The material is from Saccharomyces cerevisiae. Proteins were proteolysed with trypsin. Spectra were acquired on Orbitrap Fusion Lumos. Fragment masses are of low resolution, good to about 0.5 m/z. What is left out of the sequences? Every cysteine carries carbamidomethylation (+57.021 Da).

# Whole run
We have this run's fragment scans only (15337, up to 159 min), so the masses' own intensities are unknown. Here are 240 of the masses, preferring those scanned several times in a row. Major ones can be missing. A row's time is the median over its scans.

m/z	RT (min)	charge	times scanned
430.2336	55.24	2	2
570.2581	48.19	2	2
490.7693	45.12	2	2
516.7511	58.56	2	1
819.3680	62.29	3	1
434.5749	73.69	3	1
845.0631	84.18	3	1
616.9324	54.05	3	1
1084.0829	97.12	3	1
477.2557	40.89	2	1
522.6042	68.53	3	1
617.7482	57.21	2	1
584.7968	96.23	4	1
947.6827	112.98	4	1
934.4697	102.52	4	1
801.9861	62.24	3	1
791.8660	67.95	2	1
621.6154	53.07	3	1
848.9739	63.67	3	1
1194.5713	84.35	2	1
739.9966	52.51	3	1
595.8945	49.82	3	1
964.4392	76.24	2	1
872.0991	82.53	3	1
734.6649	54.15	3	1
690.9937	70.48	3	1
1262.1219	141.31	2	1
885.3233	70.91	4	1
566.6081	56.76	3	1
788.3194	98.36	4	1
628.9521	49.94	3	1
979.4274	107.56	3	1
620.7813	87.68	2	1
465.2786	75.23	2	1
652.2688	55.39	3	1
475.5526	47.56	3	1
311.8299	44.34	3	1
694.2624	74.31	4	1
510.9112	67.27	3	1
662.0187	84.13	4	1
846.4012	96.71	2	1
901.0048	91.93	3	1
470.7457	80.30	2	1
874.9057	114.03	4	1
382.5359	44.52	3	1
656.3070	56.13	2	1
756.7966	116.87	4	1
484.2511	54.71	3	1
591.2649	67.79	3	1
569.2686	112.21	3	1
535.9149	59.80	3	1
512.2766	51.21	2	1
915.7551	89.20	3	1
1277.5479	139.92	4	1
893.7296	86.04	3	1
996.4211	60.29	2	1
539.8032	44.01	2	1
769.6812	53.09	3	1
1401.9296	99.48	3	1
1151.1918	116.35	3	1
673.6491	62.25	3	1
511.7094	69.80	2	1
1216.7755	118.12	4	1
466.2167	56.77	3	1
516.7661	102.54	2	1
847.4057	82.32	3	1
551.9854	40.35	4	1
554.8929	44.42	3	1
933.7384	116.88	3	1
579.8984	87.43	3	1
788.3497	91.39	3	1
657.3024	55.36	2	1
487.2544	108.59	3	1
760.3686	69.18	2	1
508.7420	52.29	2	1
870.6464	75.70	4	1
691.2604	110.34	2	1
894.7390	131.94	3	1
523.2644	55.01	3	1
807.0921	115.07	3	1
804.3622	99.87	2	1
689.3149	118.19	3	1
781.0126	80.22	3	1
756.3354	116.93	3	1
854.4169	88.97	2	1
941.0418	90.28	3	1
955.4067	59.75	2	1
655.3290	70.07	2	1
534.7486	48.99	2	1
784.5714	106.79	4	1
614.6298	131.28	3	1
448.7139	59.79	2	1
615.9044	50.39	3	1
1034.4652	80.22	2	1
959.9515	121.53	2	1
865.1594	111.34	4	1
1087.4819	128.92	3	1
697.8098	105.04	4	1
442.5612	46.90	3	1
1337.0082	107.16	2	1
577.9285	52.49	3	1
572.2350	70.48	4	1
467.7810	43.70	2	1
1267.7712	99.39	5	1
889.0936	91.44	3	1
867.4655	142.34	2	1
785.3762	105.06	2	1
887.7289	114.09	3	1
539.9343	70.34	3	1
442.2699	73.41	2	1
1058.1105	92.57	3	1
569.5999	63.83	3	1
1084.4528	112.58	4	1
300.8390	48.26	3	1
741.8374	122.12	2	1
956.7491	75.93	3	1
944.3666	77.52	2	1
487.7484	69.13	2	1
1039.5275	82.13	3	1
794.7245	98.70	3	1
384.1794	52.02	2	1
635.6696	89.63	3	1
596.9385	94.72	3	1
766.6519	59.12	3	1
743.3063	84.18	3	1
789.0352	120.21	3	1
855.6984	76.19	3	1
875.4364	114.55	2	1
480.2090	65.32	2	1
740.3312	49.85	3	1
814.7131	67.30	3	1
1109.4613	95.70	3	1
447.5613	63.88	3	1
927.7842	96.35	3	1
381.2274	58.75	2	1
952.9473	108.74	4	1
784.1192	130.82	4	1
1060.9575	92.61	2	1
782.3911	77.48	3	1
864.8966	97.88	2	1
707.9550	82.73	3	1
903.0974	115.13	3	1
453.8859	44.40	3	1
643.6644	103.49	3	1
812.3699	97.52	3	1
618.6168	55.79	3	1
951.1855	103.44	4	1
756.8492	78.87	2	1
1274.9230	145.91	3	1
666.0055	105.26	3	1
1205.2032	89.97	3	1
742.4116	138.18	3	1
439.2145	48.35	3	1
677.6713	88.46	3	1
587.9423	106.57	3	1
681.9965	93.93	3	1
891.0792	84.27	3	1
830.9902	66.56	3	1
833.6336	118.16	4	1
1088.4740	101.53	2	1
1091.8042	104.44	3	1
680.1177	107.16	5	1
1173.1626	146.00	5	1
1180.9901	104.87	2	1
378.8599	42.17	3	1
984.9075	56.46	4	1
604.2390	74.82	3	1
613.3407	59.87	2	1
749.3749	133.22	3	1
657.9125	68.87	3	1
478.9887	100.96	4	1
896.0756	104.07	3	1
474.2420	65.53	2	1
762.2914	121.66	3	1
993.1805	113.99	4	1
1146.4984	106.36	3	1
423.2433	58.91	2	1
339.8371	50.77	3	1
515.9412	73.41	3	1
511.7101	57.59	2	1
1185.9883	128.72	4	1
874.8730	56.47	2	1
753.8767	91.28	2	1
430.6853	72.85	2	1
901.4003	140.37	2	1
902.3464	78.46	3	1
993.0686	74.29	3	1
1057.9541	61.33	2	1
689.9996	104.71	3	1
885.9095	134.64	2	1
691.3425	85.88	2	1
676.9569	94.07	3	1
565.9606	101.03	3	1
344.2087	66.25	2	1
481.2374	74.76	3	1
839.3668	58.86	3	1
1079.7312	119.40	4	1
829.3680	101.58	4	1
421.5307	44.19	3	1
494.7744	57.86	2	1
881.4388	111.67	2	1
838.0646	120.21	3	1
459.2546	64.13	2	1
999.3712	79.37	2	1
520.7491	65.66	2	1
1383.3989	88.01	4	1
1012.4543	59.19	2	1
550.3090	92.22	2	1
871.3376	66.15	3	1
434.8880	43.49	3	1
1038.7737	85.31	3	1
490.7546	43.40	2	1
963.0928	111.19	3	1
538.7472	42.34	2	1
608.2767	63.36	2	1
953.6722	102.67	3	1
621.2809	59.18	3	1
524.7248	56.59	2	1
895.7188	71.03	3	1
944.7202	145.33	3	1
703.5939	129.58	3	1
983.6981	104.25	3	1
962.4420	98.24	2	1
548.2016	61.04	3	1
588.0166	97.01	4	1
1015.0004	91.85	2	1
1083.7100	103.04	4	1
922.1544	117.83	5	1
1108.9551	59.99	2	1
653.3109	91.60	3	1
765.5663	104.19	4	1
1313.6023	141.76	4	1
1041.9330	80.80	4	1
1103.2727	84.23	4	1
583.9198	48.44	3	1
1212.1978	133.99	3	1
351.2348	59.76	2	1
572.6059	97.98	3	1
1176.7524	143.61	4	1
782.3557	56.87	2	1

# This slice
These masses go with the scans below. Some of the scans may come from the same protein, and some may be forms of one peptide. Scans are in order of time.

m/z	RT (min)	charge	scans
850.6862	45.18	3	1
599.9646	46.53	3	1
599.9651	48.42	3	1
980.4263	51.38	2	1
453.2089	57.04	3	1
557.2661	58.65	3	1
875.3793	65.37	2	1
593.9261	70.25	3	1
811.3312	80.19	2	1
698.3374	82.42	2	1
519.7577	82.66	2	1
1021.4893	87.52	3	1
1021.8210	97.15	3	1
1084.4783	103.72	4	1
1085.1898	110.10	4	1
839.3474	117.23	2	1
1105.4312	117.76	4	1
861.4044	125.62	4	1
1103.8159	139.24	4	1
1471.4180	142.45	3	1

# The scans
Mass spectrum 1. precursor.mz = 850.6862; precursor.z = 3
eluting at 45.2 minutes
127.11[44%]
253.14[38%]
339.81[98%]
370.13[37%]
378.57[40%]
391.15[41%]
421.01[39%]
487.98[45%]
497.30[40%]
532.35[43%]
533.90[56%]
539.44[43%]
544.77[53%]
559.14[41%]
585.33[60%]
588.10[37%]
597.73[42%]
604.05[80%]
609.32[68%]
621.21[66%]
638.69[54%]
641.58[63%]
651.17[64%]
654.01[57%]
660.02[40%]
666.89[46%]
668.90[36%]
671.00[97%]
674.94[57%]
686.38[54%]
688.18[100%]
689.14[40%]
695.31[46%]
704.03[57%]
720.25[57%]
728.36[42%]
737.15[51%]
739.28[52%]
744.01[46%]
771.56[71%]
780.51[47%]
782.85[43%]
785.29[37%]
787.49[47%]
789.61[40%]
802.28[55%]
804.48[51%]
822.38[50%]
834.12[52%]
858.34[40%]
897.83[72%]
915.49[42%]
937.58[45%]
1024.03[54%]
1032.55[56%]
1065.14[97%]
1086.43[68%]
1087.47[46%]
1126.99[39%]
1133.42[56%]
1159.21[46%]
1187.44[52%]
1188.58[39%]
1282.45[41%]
Call: GNNNNQDESDFQTGNGSGSNGHGSR
Probability correct: 0.90
Source protein: Transcriptional regulatory protein SDS3 (SDS3, P40505)
Fragment assignments:
- 771.56: y8
- 858.34: y9
- 915.49: y10
- 1086.43: y12
- 1187.44: y13
- 789.61: y16²⁺
- 897.83: y18²⁺
- 1133.42: y22²⁺
- 1087.47: y12 13C

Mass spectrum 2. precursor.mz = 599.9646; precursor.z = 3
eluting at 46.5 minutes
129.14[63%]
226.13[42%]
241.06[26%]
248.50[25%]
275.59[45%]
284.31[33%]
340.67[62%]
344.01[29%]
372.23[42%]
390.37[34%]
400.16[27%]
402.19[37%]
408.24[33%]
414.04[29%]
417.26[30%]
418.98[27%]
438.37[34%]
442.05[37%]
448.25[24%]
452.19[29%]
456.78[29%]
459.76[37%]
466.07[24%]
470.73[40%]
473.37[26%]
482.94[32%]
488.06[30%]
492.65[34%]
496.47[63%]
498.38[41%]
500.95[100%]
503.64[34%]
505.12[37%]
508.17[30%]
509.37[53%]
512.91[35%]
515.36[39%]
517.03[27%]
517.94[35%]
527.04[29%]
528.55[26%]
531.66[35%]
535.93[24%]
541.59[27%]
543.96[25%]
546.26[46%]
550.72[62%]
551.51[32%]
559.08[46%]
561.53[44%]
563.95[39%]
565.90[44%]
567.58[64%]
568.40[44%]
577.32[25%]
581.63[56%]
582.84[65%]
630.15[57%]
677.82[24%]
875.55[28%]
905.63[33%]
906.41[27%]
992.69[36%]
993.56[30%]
Call: KQTAS(ph)PLSSSTEEPKK
Probability correct: 0.65
Next best: KQT(ph)ASPLSSSTEEPKK (confidence 0.30)
Same sequence; the site is what is uncertain.
Source protein: Cruciform DNA-recognizing protein 1 (CRP1, P38845)
Fragment assignments (first sequence):
- 372.23: y3
- 630.15: y5
- 496.47: y9²⁺
- 535.93: b11-H3PO4²⁺
- 129.14: b2²⁺ or y1-H2O
- 567.58: parent-H3PO4³⁺

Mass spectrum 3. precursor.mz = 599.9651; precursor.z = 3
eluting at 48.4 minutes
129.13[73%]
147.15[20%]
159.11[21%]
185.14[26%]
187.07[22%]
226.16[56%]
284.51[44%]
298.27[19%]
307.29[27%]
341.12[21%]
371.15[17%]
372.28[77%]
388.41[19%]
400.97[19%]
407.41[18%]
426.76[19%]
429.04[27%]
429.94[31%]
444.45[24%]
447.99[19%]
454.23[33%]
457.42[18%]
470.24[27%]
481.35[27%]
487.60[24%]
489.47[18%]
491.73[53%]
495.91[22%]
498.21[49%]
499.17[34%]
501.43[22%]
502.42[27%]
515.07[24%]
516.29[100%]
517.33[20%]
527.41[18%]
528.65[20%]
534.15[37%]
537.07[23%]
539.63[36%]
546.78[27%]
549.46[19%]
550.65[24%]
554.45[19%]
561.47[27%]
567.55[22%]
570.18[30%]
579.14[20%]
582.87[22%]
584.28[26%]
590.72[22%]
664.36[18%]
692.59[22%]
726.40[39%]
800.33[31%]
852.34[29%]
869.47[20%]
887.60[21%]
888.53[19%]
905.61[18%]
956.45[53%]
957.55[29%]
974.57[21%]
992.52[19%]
Call: KQTASPLSSST(ph)EEPKK
Probability correct: 0.50
Next best: KQTASPLSSS(ph)TEEPKK (confidence 0.30); KQTASPLSS(ph)STEEPKK (confidence 0.10); KQTASPLS(ph)SSTEEPKK (confidence 0.05)
Same sequence; the site is what is uncertain.
Source protein: Cruciform DNA-recognizing protein 1 (CRP1, P38845)
Fragment assignments (first sequence):
- 147.15: y1
- 372.28: y3
- 501.43: y4
- 537.07: y9²⁺
- 457.42: y12³⁺
- 516.29: b5
- 307.29: b6²⁺
- 726.40: b7
- 407.41: b8²⁺
- 800.33: y7-H3PO4
- 444.45: y8-H3PO4²⁺
- 341.12: b3-NH3
- 498.21: b5-H2O
- 129.13: y1-H2O or b2²⁺
- 567.55: parent-H3PO4³⁺
- 517.33: b5 13C

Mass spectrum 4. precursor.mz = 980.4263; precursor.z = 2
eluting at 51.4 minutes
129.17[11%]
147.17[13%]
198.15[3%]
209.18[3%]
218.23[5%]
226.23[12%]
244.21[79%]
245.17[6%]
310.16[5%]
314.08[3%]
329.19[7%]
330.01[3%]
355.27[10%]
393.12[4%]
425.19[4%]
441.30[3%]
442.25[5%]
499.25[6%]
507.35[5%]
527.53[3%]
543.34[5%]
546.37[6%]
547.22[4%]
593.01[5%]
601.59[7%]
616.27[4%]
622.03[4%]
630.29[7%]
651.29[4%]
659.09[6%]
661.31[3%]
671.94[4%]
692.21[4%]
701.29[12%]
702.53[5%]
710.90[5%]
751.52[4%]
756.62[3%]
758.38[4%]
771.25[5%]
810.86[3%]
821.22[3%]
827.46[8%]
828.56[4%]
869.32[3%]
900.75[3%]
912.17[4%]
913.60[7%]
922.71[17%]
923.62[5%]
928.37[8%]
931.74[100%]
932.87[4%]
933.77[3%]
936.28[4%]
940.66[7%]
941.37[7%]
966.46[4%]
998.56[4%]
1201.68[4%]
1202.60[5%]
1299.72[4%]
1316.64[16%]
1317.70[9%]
Call: RGDITSAGS(ph)TSGEDSSQPK
Probability correct: 0.35
Next best: RGDITSAGST(ph)SGEDSSQPK (confidence 0.35); RGDITSAGSTS(ph)GEDSSQPK (confidence 0.25)
Same sequence; the site is what is uncertain.
Source protein: Uncharacterized protein YMR124W (YMR124W, P39523)
Fragment assignments (first sequence):
- 147.17: y1
- 244.21: y2
- 546.37: y5
- 661.31: y6
- 1202.60: y11
- 329.19: b3
- 543.34: b5
- 701.29: b7
- 758.38: b8
- 226.23: y2-H2O
- 355.27: y3-NH3
- 441.30: y4-H2O
- 710.90: y15-H3PO4²⁺
- 425.19: b4-NH3
- 827.46: b9-H3PO4
- 928.37: b10-H3PO4
- 1201.68: b13-H3PO4
- 1316.64: b14-H3PO4
- 129.17: a1 or y1-H2O
- 931.74: parent-H3PO4²⁺
- 828.56: b9-H3PO4 13C
- 1317.70: b14-H3PO4 13C

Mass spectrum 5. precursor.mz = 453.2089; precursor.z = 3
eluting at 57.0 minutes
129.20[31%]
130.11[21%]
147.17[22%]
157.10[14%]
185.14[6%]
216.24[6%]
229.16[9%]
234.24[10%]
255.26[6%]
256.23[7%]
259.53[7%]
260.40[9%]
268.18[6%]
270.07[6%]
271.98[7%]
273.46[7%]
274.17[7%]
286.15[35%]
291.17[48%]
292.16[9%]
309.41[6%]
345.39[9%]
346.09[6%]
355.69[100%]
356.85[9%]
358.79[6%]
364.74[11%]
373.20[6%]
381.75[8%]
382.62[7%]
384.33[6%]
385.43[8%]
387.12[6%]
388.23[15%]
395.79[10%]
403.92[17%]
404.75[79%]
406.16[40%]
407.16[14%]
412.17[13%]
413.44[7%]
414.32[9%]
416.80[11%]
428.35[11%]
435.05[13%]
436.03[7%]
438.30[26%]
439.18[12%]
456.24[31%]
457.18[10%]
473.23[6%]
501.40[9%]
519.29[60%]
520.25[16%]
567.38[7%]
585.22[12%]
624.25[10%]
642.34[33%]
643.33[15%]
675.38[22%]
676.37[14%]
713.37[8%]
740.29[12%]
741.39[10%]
Call: REST(ph)EGVLDGSK
Probability correct: 0.65
Next best: RES(ph)TEGVLDGSK (confidence 0.30)
Same sequence; the site is what is uncertain.
Source protein: Cruciform DNA-recognizing protein 1 (CRP1, P38845)
Fragment assignments (first sequence):
- 147.17: y1
- 234.24: y2
- 291.17: y3
- 406.16: y4
- 519.29: y5
- 260.40: y5²⁺
- 675.38: y7
- 286.15: b2
- 373.20: b3
- 740.29: b6
- 216.24: y2-H2O
- 274.17: y3-NH3
- 388.23: y4-H2O
- 268.18: b2-H2O
- 456.24: b4-H3PO4
- 585.22: b5-H3PO4
- 642.34: b6-H3PO4
- 129.20: a1 or y1-H2O
- 407.16: y4 13C
- 457.18: b4-H3PO4 13C
- 520.25: y5 13C
- 643.33: b6-H3PO4 13C

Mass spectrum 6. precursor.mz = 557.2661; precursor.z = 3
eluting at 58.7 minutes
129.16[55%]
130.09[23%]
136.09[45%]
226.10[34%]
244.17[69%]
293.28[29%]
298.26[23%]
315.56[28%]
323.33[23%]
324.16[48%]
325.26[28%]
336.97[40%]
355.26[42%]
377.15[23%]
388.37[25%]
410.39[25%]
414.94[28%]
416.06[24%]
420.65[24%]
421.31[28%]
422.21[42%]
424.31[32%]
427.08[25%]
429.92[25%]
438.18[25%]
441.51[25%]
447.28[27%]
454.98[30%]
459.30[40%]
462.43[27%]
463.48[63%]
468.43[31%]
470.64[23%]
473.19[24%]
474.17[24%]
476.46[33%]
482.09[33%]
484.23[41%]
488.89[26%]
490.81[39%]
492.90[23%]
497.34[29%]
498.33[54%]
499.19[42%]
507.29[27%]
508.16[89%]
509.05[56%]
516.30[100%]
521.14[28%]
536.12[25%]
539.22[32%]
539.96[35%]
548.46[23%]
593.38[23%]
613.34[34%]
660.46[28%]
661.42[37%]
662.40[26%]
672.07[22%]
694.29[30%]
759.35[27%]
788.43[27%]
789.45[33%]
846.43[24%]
Call: KQTASPLSSST(ph)EEPK
Probability correct: 0.35
Next best: KQTASPLSSS(ph)TEEPK (confidence 0.25); KQTASPLS(ph)SSTEEPK (confidence 0.15); KQTASPLSS(ph)STEEPK (confidence 0.15)
Same sequence; the site is what is uncertain.
Source protein: Cruciform DNA-recognizing protein 1 (CRP1, P38845)
Fragment assignments (first sequence):
- 244.17: y2
- 516.30: b5
- 613.34: b6
- 226.10: y2-H2O
- 759.35: y7-H3PO4
- 846.43: y8-H3PO4
- 536.12: b11-H3PO4²⁺
- 129.16: b2²⁺ or y1-H2O

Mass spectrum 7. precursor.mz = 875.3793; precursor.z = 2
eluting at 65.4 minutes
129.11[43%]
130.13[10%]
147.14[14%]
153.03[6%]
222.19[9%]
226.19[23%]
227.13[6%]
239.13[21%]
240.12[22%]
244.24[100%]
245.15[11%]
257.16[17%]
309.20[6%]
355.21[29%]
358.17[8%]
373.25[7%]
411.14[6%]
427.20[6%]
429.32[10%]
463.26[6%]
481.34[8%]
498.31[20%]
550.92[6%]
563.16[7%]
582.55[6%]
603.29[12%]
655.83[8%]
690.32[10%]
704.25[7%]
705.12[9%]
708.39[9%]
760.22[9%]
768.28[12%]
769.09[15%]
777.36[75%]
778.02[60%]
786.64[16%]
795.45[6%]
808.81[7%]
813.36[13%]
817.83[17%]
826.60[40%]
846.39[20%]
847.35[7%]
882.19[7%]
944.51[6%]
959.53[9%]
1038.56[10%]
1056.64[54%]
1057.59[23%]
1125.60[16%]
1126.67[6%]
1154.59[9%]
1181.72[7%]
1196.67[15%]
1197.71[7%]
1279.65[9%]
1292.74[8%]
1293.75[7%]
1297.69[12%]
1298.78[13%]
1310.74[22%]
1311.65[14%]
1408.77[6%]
Call: KQTAS(ph)PLS(ph)SSTEEPK
Probability correct: 0.55
Next best: KQTAS(ph)PLSS(ph)STEEPK (confidence 0.30); KQTAS(ph)PLSSS(ph)TEEPK (confidence 0.10)
Same sequence; the site is what is uncertain.
Source protein: Cruciform DNA-recognizing protein 1 (CRP1, P38845)
Fragment assignments (first sequence):
- 147.14: y1
- 244.24: y2
- 373.25: y3
- 603.29: y5
- 690.32: y6
- 777.36: y7
- 944.51: y8
- 1154.59: y10
- 257.16: b2
- 358.17: b3
- 429.32: b4
- 129.11: y1-H2O
- 226.19: y2-H2O
- 355.21: y3-H2O
- 846.39: y8-H3PO4
- 959.53: y9-H3PO4
- 1056.64: y10-H3PO4
- 239.13: b2-H2O
- 240.12: b2-NH3
- 411.14: b4-H2O
- 498.31: b5-H3PO4
- 708.39: b7-H3PO4
- 1279.65: b12-H3PO4
- 1408.77: b13-H3PO4
- 826.60: parent-H3PO4²⁺
- 847.35: y8-H3PO4 13C

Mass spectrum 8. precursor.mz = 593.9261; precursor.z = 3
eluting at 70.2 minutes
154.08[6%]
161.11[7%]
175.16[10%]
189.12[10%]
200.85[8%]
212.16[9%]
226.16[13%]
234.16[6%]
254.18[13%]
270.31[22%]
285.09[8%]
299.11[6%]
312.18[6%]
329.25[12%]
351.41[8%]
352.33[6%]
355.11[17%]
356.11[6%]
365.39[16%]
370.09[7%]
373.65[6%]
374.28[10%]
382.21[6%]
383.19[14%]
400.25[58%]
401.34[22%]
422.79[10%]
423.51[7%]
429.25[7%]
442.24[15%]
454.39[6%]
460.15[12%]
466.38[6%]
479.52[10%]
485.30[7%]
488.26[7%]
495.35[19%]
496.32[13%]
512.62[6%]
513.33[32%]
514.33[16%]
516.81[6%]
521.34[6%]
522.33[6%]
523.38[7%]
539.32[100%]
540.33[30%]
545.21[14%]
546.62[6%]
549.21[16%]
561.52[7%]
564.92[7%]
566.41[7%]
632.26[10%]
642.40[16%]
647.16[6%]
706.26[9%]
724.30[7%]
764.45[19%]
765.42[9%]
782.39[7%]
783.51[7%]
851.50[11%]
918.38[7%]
Call: STT(ph)PSHSGT(ph)PQPLGPR
Probability correct: 0.60
Next best: STT(ph)PSHS(ph)GTPQPLGPR (confidence 0.20); STTPS(ph)HSGT(ph)PQPLGPR (confidence 0.05)
Same sequence; the site is what is uncertain.
Source protein: Chromatin structure-remodeling complex subunit RSC2 (RSC2, Q06488)
Fragment assignments (first sequence):
- 175.16: y1
- 329.25: y3
- 442.24: y4
- 539.32: y5
- 270.31: y5²⁺
- 764.45: y7
- 545.21: y10²⁺
- 189.12: b2
- 370.09: b3
- 254.18: y2-H2O
- 312.18: y3-NH3
- 521.34: y5-H2O
- 522.33: y5-NH3
- 918.38: b9-H3PO4
- 460.15: b9-H3PO4²⁺
- 161.11: a2
- 706.26: y13²⁺ or b14-H3PO4²⁺
- 540.33: y5 13C
- 765.42: y7 13C

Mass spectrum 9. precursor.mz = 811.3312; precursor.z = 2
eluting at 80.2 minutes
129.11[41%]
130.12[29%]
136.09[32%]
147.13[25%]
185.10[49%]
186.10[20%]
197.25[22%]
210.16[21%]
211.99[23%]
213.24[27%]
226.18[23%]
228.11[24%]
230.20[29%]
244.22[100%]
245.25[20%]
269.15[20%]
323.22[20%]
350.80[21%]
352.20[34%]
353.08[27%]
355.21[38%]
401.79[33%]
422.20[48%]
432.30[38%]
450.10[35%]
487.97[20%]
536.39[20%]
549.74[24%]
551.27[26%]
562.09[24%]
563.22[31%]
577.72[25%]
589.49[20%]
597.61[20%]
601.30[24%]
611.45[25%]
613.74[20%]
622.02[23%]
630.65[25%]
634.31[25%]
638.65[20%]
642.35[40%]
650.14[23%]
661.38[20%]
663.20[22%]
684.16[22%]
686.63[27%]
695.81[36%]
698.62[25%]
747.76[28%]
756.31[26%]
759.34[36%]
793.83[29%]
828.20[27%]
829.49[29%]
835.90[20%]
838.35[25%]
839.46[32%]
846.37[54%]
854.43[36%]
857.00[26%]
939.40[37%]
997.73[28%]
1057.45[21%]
Call: QTAS(ph)PLSSST(ph)EEPK
Probability correct: 0.55
Next best: QTAS(ph)PLSSS(ph)TEEPK (confidence 0.25); QTAS(ph)PLSS(ph)STEEPK (confidence 0.15)
Same sequence; the site is what is uncertain.
Source protein: Cruciform DNA-recognizing protein 1 (CRP1, P38845)
Fragment assignments (first sequence):
- 147.13: y1
- 244.22: y2
- 1057.45: y9
- 230.20: b2
- 939.40: b9
- 129.11: y1-H2O
- 226.18: y2-H2O
- 759.34: y7-H3PO4
- 846.37: y8-H3PO4
- 213.24: b2-NH3
- 450.10: b4-H2O
- 661.38: b6-NH3 or y11²⁺

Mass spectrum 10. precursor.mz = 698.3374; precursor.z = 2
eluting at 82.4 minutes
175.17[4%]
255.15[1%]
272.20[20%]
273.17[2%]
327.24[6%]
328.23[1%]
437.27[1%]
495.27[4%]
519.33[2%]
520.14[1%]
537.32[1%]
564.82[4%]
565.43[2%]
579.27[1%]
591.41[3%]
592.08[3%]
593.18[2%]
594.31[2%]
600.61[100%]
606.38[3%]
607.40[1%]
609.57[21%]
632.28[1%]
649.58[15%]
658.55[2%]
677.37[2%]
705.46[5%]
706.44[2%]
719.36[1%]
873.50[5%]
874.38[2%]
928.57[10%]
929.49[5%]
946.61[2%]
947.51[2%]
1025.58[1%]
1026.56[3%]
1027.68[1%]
Call: VARPLS(ph)VPGS(ph)PR
Probability correct: 0.99
Source protein: Glycogen [starch] synthase isoform 2 (GSY2, P27472)
Fragment assignments:
- 175.17: y1
- 272.20: y2
- 327.24: b3
- 495.27: y5-H3PO4
- 519.33: b5-H2O
- 606.38: b6-H3PO4
- 705.46: b7-H3PO4
- 1026.56: b10-H3PO4
- 649.58: parent-H3PO4²⁺
- 520.14: b5-H2O 13C
- 607.40: b6-H3PO4 13C
- 706.44: b7-H3PO4 13C
- 1027.68: b10-H3PO4 13C

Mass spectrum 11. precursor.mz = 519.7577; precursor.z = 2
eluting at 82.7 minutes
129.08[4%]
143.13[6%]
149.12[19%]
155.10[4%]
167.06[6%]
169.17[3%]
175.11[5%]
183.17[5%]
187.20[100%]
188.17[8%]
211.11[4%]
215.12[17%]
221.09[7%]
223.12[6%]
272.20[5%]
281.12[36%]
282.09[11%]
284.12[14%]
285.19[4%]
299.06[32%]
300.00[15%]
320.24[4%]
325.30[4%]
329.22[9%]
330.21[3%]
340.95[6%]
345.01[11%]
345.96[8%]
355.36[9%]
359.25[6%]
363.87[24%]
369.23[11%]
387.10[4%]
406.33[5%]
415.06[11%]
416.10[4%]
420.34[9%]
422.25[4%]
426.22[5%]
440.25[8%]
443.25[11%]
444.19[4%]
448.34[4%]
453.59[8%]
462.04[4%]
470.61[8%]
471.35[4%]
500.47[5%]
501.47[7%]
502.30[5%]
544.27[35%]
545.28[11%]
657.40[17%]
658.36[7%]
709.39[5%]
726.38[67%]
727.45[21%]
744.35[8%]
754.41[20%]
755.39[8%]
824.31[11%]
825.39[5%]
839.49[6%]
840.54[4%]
Call: TLS(ph)LTNGPR
Probability correct: 0.98
Source protein: Uncharacterized protein YMR124W (YMR124W, P39523)
Fragment assignments:
- 175.11: y1
- 272.20: y2
- 329.22: y3
- 443.25: y4
- 544.27: y5
- 657.40: y6
- 824.31: y7
- 215.12: b2
- 426.22: y4-NH3
- 726.38: y7-H3PO4
- 363.87: y7-H3PO4²⁺
- 839.49: y8-H3PO4
- 420.34: y8-H3PO4²⁺
- 284.12: b3-H3PO4
- 187.20: a2
- 444.19: y4 13C
- 545.28: y5 13C
- 658.36: y6 13C
- 727.45: y7-H3PO4 13C
- 825.39: y7 13C

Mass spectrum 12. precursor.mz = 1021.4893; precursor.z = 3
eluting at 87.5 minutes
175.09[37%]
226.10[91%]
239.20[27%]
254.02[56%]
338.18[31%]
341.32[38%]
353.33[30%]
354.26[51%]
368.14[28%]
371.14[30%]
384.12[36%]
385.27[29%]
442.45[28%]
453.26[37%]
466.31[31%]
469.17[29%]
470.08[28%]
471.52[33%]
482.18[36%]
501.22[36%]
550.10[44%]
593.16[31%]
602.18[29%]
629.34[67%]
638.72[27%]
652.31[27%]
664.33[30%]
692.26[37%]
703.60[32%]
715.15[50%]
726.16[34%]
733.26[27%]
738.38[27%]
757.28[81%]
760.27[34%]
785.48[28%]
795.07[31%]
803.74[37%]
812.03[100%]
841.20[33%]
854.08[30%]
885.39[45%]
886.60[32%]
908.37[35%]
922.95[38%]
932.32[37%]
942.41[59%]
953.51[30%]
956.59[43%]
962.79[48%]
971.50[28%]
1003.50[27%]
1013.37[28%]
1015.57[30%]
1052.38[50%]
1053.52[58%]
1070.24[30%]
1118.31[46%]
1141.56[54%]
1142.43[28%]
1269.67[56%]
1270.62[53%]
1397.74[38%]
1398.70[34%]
Call: NGNDSNINIQPSSVPQQQQQQQQYYR
Probability correct: 0.99
Source protein: Uncharacterized protein YMR124W (YMR124W, P39523)
Fragment assignments:
- 175.09: y1
- 338.18: y2
- 501.22: y3
- 629.34: y4
- 757.28: y5
- 885.39: y6
- 1013.37: y7
- 1141.56: y8
- 1269.67: y9
- 1397.74: y10
- 602.18: b6
- 715.15: b7
- 942.41: b9
- 1070.24: b10
- 1015.57: parent-H2O³⁺
- 1142.43: y8 13C
- 1270.62: y9 13C
- 1398.70: y10 13C

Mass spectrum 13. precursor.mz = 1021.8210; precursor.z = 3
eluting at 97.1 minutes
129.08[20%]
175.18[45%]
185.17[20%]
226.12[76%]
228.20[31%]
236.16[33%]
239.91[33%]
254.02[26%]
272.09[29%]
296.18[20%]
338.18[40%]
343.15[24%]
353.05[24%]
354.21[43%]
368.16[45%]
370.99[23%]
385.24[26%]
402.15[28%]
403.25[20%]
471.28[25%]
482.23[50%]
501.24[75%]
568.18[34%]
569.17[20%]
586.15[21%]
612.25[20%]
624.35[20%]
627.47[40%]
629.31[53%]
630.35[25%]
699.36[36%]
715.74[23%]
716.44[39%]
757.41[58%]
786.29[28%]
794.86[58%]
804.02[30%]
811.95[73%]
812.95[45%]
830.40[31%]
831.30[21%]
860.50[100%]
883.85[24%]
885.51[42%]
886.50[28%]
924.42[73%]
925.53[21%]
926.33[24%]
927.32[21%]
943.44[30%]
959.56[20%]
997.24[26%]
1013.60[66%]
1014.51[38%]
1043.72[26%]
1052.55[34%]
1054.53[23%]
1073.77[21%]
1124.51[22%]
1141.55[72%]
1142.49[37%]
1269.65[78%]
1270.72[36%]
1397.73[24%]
Against scan 12, the neutral mass is about 1.00 Da heavier. Shared peaks include that scan's y3, y4, y5, y6, y7, y8, y9 and y10.
Call: N(deam)GNDSNINIQPSSVPQQQQQQQQYYR
Probability correct: 0.90
Next best: NGN(deam)DSNINIQPSSVPQQQQQQQQYYR (confidence 0.05)
Same sequence; the site is what is uncertain.
Source protein: Uncharacterized protein YMR124W (YMR124W, P39523)
Fragment assignments (first sequence):
- 175.18: y1
- 338.18: y2
- 501.24: y3
- 629.31: y4
- 757.41: y5
- 885.51: y6
- 1013.60: y7
- 1141.55: y8
- 1269.65: y9
- 1397.73: y10
- 811.95: y12²⁺
- 997.24: y16²⁺
- 402.15: b4
- 716.44: b7
- 830.40: b8
- 943.44: b9
- 612.25: y4-NH3
- 1124.51: y8-NH3
- 385.24: b4-NH3
- 471.28: b5-H2O
- 586.15: b6-NH3
- 926.33: b9-NH3
- 1054.53: b10-NH3
- 699.36: y10²⁺ or b7-NH3
- 630.35: y4 13C
- 831.30: b8 13C
- 886.50: y6 13C
- 1014.51: y7 13C
- 1142.49: y8 13C
- 1270.72: y9 13C

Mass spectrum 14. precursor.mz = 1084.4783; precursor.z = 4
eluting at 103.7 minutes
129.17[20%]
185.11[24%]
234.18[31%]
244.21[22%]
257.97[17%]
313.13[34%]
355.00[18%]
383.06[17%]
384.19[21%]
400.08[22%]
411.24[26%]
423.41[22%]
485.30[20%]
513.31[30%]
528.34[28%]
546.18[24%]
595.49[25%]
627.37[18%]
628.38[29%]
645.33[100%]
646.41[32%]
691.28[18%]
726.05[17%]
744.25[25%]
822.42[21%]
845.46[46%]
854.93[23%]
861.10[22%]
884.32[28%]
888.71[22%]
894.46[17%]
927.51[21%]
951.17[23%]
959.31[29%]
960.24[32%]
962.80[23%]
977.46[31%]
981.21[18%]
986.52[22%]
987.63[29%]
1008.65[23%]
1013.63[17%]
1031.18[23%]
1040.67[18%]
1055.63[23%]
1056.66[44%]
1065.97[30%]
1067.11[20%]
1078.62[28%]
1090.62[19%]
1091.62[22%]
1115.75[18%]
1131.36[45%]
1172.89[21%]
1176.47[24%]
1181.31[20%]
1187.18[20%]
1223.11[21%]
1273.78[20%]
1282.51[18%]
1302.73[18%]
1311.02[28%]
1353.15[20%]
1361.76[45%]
Call: S(ph)NESLDDNEEEDGVTGTTTEDVTGTSREETPLAEPTNVSK with an M+1 precursor
Probability correct: 0.45
Next best: SNES(ph)LDDNEEEDGVTGTTTEDVTGTSREETPLAEPTNVSK with an M+1 precursor (confidence 0.20); SNESLDDNEEEDGVT(ph)GTTTEDVTGTSREETPLAEPTNVSK with an M+1 precursor (confidence 0.05)
Same sequence; the site is what is uncertain.
Source protein: Cruciform DNA-recognizing protein 1 (CRP1, P38845), if the peptide is right
Fragment assignments (first sequence):
- 234.18: y2
- 645.33: y6
- 845.46: y8
- 423.41: y8²⁺
- 1055.63: y10
- 528.34: y10²⁺
- 1008.65: y19²⁺
- 1065.97: y20²⁺
- 1181.31: y22²⁺
- 1282.51: y24²⁺
- 1311.02: y25²⁺
- 960.24: y28³⁺
- 411.24: b3
- 129.17: y1-H2O
- 627.37: y6-H2O
- 313.13: b3-H3PO4
- 400.08: b4-H3PO4
- 513.31: b5-H3PO4
- 986.52: b9-H3PO4
- 383.06: a3
- 628.38: b6-H3PO4 or y6-NH3
- 646.41: y6 13C

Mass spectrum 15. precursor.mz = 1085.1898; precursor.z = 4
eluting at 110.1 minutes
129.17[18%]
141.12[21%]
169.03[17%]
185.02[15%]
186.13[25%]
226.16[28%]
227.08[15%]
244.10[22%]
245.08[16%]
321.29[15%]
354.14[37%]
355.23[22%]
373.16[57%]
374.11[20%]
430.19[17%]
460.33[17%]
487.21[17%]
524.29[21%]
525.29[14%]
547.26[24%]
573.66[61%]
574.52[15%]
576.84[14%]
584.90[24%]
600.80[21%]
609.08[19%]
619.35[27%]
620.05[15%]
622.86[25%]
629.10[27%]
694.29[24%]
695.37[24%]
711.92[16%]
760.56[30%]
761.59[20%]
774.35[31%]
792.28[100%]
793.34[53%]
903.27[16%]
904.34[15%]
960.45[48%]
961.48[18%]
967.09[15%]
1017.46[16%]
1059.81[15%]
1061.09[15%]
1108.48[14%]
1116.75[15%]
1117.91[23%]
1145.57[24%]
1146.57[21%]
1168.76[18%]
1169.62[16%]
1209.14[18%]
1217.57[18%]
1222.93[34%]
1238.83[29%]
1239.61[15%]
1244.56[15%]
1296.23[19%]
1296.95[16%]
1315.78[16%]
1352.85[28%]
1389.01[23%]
Call: ANEDIDADMESEARDREQS(ph)EEEEDIEDFGESEANPEK
Probability correct: 0.45
Next best: ANEDIDADMES(ph)EARDREQSEEEEDIEDFGESEANPEK (confidence 0.40)
Same sequence; the site is what is uncertain.
Source protein: ISWI one complex protein 4 (IOC4, Q04213)
Fragment assignments (first sequence):
- 373.16: y3
- 487.21: y4
- 774.35: y7
- 903.27: y8
- 960.45: y9
- 186.13: b2
- 430.19: b4
- 1315.78: b22²⁺
- 129.17: y1-H2O
- 169.03: b2-NH3
- 1061.09: parent-H3PO4⁴⁺
- 374.11: y3 13C
- 961.48: y9 13C

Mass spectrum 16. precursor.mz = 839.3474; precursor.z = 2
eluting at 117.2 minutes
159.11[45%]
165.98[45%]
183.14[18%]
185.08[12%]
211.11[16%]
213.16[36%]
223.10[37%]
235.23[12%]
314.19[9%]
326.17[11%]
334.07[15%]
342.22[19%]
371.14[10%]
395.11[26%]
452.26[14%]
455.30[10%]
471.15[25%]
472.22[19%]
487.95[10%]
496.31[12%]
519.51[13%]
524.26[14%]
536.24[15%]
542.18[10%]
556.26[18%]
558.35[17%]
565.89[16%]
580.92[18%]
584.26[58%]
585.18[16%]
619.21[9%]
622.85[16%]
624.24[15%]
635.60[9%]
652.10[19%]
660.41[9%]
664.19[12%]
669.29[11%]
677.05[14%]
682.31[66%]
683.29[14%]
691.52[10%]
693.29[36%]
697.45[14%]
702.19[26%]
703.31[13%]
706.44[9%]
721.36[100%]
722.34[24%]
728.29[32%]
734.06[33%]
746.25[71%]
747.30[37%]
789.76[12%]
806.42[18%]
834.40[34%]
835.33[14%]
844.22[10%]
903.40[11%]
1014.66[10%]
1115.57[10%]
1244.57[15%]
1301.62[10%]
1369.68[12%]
Call: IPDEELHPLS(ph)DEGM(ox)
Probability correct: 0.99
Source protein: Diacylglycerol pyrophosphate phosphatase 1 (DPP1, Q05521)
Fragment assignments:
- 165.98: y1
- 223.10: y2
- 844.22: y7
- 677.05: y11²⁺
- 211.11: b2
- 326.17: b3
- 455.30: b4
- 584.26: b5
- 697.45: b6
- 834.40: b7
- 728.29: b12²⁺
- 334.07: y3-H2O
- 536.24: y5-H3PO4
- 746.25: y7-H3PO4
- 183.14: a2
- 556.26: a5
- 669.29: a6
- 806.42: a7
- 734.06: y13-H3PO4²⁺ or y12²⁺
- 585.18: b5 13C
- 835.33: b7 13C

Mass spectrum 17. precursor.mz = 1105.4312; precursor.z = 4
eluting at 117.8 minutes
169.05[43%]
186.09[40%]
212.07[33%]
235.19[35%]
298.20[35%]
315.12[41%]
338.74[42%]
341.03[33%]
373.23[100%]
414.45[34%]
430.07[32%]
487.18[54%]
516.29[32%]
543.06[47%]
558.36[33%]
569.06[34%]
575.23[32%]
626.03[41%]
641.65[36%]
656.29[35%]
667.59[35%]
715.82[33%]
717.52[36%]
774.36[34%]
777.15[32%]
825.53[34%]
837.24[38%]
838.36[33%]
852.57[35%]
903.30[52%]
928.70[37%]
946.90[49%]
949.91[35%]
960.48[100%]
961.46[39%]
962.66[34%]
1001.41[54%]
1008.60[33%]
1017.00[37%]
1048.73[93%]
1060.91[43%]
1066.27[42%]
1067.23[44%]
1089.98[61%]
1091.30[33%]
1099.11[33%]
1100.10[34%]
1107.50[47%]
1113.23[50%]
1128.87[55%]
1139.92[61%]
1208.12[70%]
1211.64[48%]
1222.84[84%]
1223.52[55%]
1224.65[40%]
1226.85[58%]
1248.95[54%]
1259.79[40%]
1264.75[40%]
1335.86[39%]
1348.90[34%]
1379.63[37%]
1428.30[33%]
Call: ANEDIDADMES(ph)EARDREQS(ph)EEEEDIEDFGESEANPEK with an M+1 precursor
Probability correct: 0.90
Source protein: ISWI one complex protein 4 (IOC4, Q04213)
Fragment assignments:
- 373.23: y3
- 487.18: y4
- 558.36: y5
- 774.36: y7
- 903.30: y8
- 960.48: y9
- 1107.50: y10
- 1048.73: y18²⁺
- 186.09: b2
- 315.12: b3
- 430.07: b4
- 949.91: b16²⁺
- 1226.85: b20²⁺
- 1066.27: b26³⁺
- 961.46: y9 13C

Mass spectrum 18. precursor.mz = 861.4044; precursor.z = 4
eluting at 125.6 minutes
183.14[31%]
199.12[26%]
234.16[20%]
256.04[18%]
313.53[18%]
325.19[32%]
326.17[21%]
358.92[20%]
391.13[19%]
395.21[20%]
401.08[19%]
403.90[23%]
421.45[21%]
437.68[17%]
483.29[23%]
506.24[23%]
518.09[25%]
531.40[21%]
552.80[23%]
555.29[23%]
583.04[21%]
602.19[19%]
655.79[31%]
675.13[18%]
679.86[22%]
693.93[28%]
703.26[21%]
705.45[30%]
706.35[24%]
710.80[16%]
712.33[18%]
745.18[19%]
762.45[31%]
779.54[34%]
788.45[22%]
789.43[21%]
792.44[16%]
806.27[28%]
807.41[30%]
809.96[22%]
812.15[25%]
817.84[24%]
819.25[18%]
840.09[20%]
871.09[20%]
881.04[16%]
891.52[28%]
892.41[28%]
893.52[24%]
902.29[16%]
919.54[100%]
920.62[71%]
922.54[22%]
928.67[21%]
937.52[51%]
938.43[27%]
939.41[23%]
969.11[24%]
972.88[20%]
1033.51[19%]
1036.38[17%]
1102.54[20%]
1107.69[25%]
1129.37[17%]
Call: RSFISNTLPLNIDSASESDNFVPHMDGS(ph)PSK
Probability correct: 0.65
Next best: RSFISNTLPLNIDSASESDNFVPHMDGSPS(ph)K (confidence 0.20)
Same sequence; the site is what is uncertain.
Source protein: Uncharacterized protein YMR124W (YMR124W, P39523)
Fragment assignments (first sequence):
- 234.16: y2
- 555.29: y5
- 391.13: b3
- 705.45: b6
- 403.90: b7²⁺
- 919.54: b8
- 703.26: y7-H3PO4
- 788.45: b7-H2O
- 937.52: y9-H3PO4 or y18-H3PO4²⁺
- 920.62: b8 13C

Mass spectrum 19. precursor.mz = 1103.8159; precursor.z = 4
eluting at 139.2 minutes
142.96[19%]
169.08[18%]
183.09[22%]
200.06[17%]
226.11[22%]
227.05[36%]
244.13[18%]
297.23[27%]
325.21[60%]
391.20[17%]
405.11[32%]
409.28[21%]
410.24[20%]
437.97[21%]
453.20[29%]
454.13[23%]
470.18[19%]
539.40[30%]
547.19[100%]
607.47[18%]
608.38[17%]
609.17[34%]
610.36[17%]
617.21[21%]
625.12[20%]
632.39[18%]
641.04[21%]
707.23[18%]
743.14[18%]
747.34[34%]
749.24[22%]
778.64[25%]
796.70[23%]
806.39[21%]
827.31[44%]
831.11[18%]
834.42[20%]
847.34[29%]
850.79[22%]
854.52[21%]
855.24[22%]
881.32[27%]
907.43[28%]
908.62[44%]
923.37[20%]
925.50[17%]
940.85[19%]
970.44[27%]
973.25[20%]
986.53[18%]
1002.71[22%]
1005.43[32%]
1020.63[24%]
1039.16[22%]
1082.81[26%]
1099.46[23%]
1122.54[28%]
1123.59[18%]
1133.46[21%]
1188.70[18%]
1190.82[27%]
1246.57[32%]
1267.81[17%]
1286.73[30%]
Call: EVAHNVQELT(ph)PQVEAVTPLINEPEPLPTPEAQISIPESSK with an M+1 precursor
Probability correct: 0.20
Next best: EVAHNVQELTPQVEAVTPLINEPEPLPTPEAQIS(ph)IPESSK with an M+1 precursor (confidence 0.05); EVAHNVQELTPQVEAVT(ph)PLINEPEPLPTPEAQISIPESSK with an M+1 precursor (confidence 0.05)
Same sequence; the site is what is uncertain.
Source protein: Cruciform DNA-recognizing protein 1 (CRP1, P38845), if the peptide is right
Fragment assignments (first sequence):
- 547.19: y5
- 747.34: y7
- 1188.70: y11
- 907.43: b8
- 1020.63: b9
- 1246.57: b22²⁺
- 970.44: y9-H2O
- 632.39: b6-H2O

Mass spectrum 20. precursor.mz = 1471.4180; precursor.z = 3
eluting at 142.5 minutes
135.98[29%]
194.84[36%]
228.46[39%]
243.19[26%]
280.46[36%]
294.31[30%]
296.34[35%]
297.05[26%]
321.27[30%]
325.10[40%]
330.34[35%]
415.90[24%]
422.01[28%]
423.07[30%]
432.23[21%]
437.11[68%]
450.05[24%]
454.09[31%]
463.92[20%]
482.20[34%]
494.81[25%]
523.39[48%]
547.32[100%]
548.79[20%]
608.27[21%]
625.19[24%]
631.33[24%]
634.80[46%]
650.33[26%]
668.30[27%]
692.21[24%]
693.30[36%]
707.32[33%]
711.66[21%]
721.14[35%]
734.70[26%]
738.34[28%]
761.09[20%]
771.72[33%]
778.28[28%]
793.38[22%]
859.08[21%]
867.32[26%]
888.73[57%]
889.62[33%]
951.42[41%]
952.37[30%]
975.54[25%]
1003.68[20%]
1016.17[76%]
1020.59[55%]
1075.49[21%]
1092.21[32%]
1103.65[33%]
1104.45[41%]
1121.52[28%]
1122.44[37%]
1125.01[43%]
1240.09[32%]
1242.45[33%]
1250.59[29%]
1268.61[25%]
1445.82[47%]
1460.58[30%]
Call: EVAHNVQELTPQVEAVTPLINEPEPLPTPEAQIS(ph)IPESSK with an M+1 precursor
Probability correct: 0.80
Next best: EVAHNVQELTPQVEAVTPLINEPEPLPT(ph)PEAQISIPESSK with an M+1 precursor (confidence 0.05)
Same sequence; the site is what is uncertain.
Source protein: Cruciform DNA-recognizing protein 1 (CRP1, P38845)
Fragment assignments (first sequence):
- 321.27: y3
- 450.05: y4
- 547.32: y5
- 1268.61: y11
- 1122.44: y20²⁺
- 437.11: b4
- 650.33: b6
- 778.28: b7
- 1020.59: b9
- 1121.52: b10
- 1445.82: b13
- 432.23: y4-H2O
- 422.01: y8-H3PO4²⁺
- 1250.59: y11-H2O
- 1003.68: b9-NH3

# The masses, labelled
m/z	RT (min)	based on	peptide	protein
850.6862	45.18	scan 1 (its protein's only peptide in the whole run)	GNNNNQDESDFQTGNGSGSNGHGSR	SDS3 (rests on one peptide)
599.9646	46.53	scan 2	KQTAS(ph)PLSSSTEEPKK (site uncertain)	CRP1
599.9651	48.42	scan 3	KQTASPLSSST(ph)EEPKK (site uncertain)	CRP1
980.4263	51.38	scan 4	RGDITSAGS(ph)TSGEDSSQPK (site uncertain)	YMR124W
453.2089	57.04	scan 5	REST(ph)EGVLDGSK (site uncertain)	CRP1
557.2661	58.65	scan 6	KQTASPLSSST(ph)EEPK (site uncertain)	CRP1
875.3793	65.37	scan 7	KQTAS(ph)PLS(ph)SSTEEPK (site uncertain)	CRP1
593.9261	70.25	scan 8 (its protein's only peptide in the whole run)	STT(ph)PSHSGT(ph)PQPLGPR (site uncertain)	RSC2 (rests on one peptide)
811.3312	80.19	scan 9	QTAS(ph)PLSSST(ph)EEPK (site uncertain)	CRP1
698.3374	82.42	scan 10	VARPLS(ph)VPGS(ph)PR	GSY2
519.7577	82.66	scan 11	TLS(ph)LTNGPR	YMR124W
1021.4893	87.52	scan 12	NGNDSNINIQPSSVPQQQQQQQQYYR	YMR124W
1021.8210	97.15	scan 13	N(deam)GNDSNINIQPSSVPQQQQQQQQYYR (site uncertain)	YMR124W
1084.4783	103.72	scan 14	S(ph)NESLDDNEEEDGVTGTTTEDVTGTSREETPLAEPTNVSK with an M+1 precursor (only a guess)	CRP1, if the peptide is right
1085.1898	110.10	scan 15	ANEDIDADMESEARDREQS(ph)EEEEDIEDFGESEANPEK (site uncertain)	IOC4
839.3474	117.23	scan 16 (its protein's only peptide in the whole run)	IPDEELHPLS(ph)DEGM(ox)	DPP1 (rests on one peptide)
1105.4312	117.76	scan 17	ANEDIDADMES(ph)EARDREQS(ph)EEEEDIEDFGESEANPEK with an M+1 precursor	IOC4
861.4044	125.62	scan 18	RSFISNTLPLNIDSASESDNFVPHMDGS(ph)PSK (site uncertain)	YMR124W
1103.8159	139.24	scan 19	EVAHNVQELT(ph)PQVEAVTPLINEPEPLPTPEAQISIPESSK with an M+1 precursor (only a guess)	CRP1, if the peptide is right
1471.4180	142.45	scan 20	EVAHNVQELTPQVEAVTPLINEPEPLPTPEAQIS(ph)IPESSK with an M+1 precursor (site uncertain)	CRP1

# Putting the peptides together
- Scans 2, 3, 5, 6, 7, 9 and 20: 5 peptides of Cruciform DNA-recognizing protein 1 (CRP1, P38845). These scans cover residues 286-325, 341-352 and 436-451 of its 465 residues. Scans 14 and 19 may belong here too.
- Scans 4, 11, 12, 13 and 18: 4 peptides of Uncharacterized protein YMR124W (YMR124W, P39523). These scans cover residues 44-69, 346-354, 720-750 and 787-805 of its 943 residues.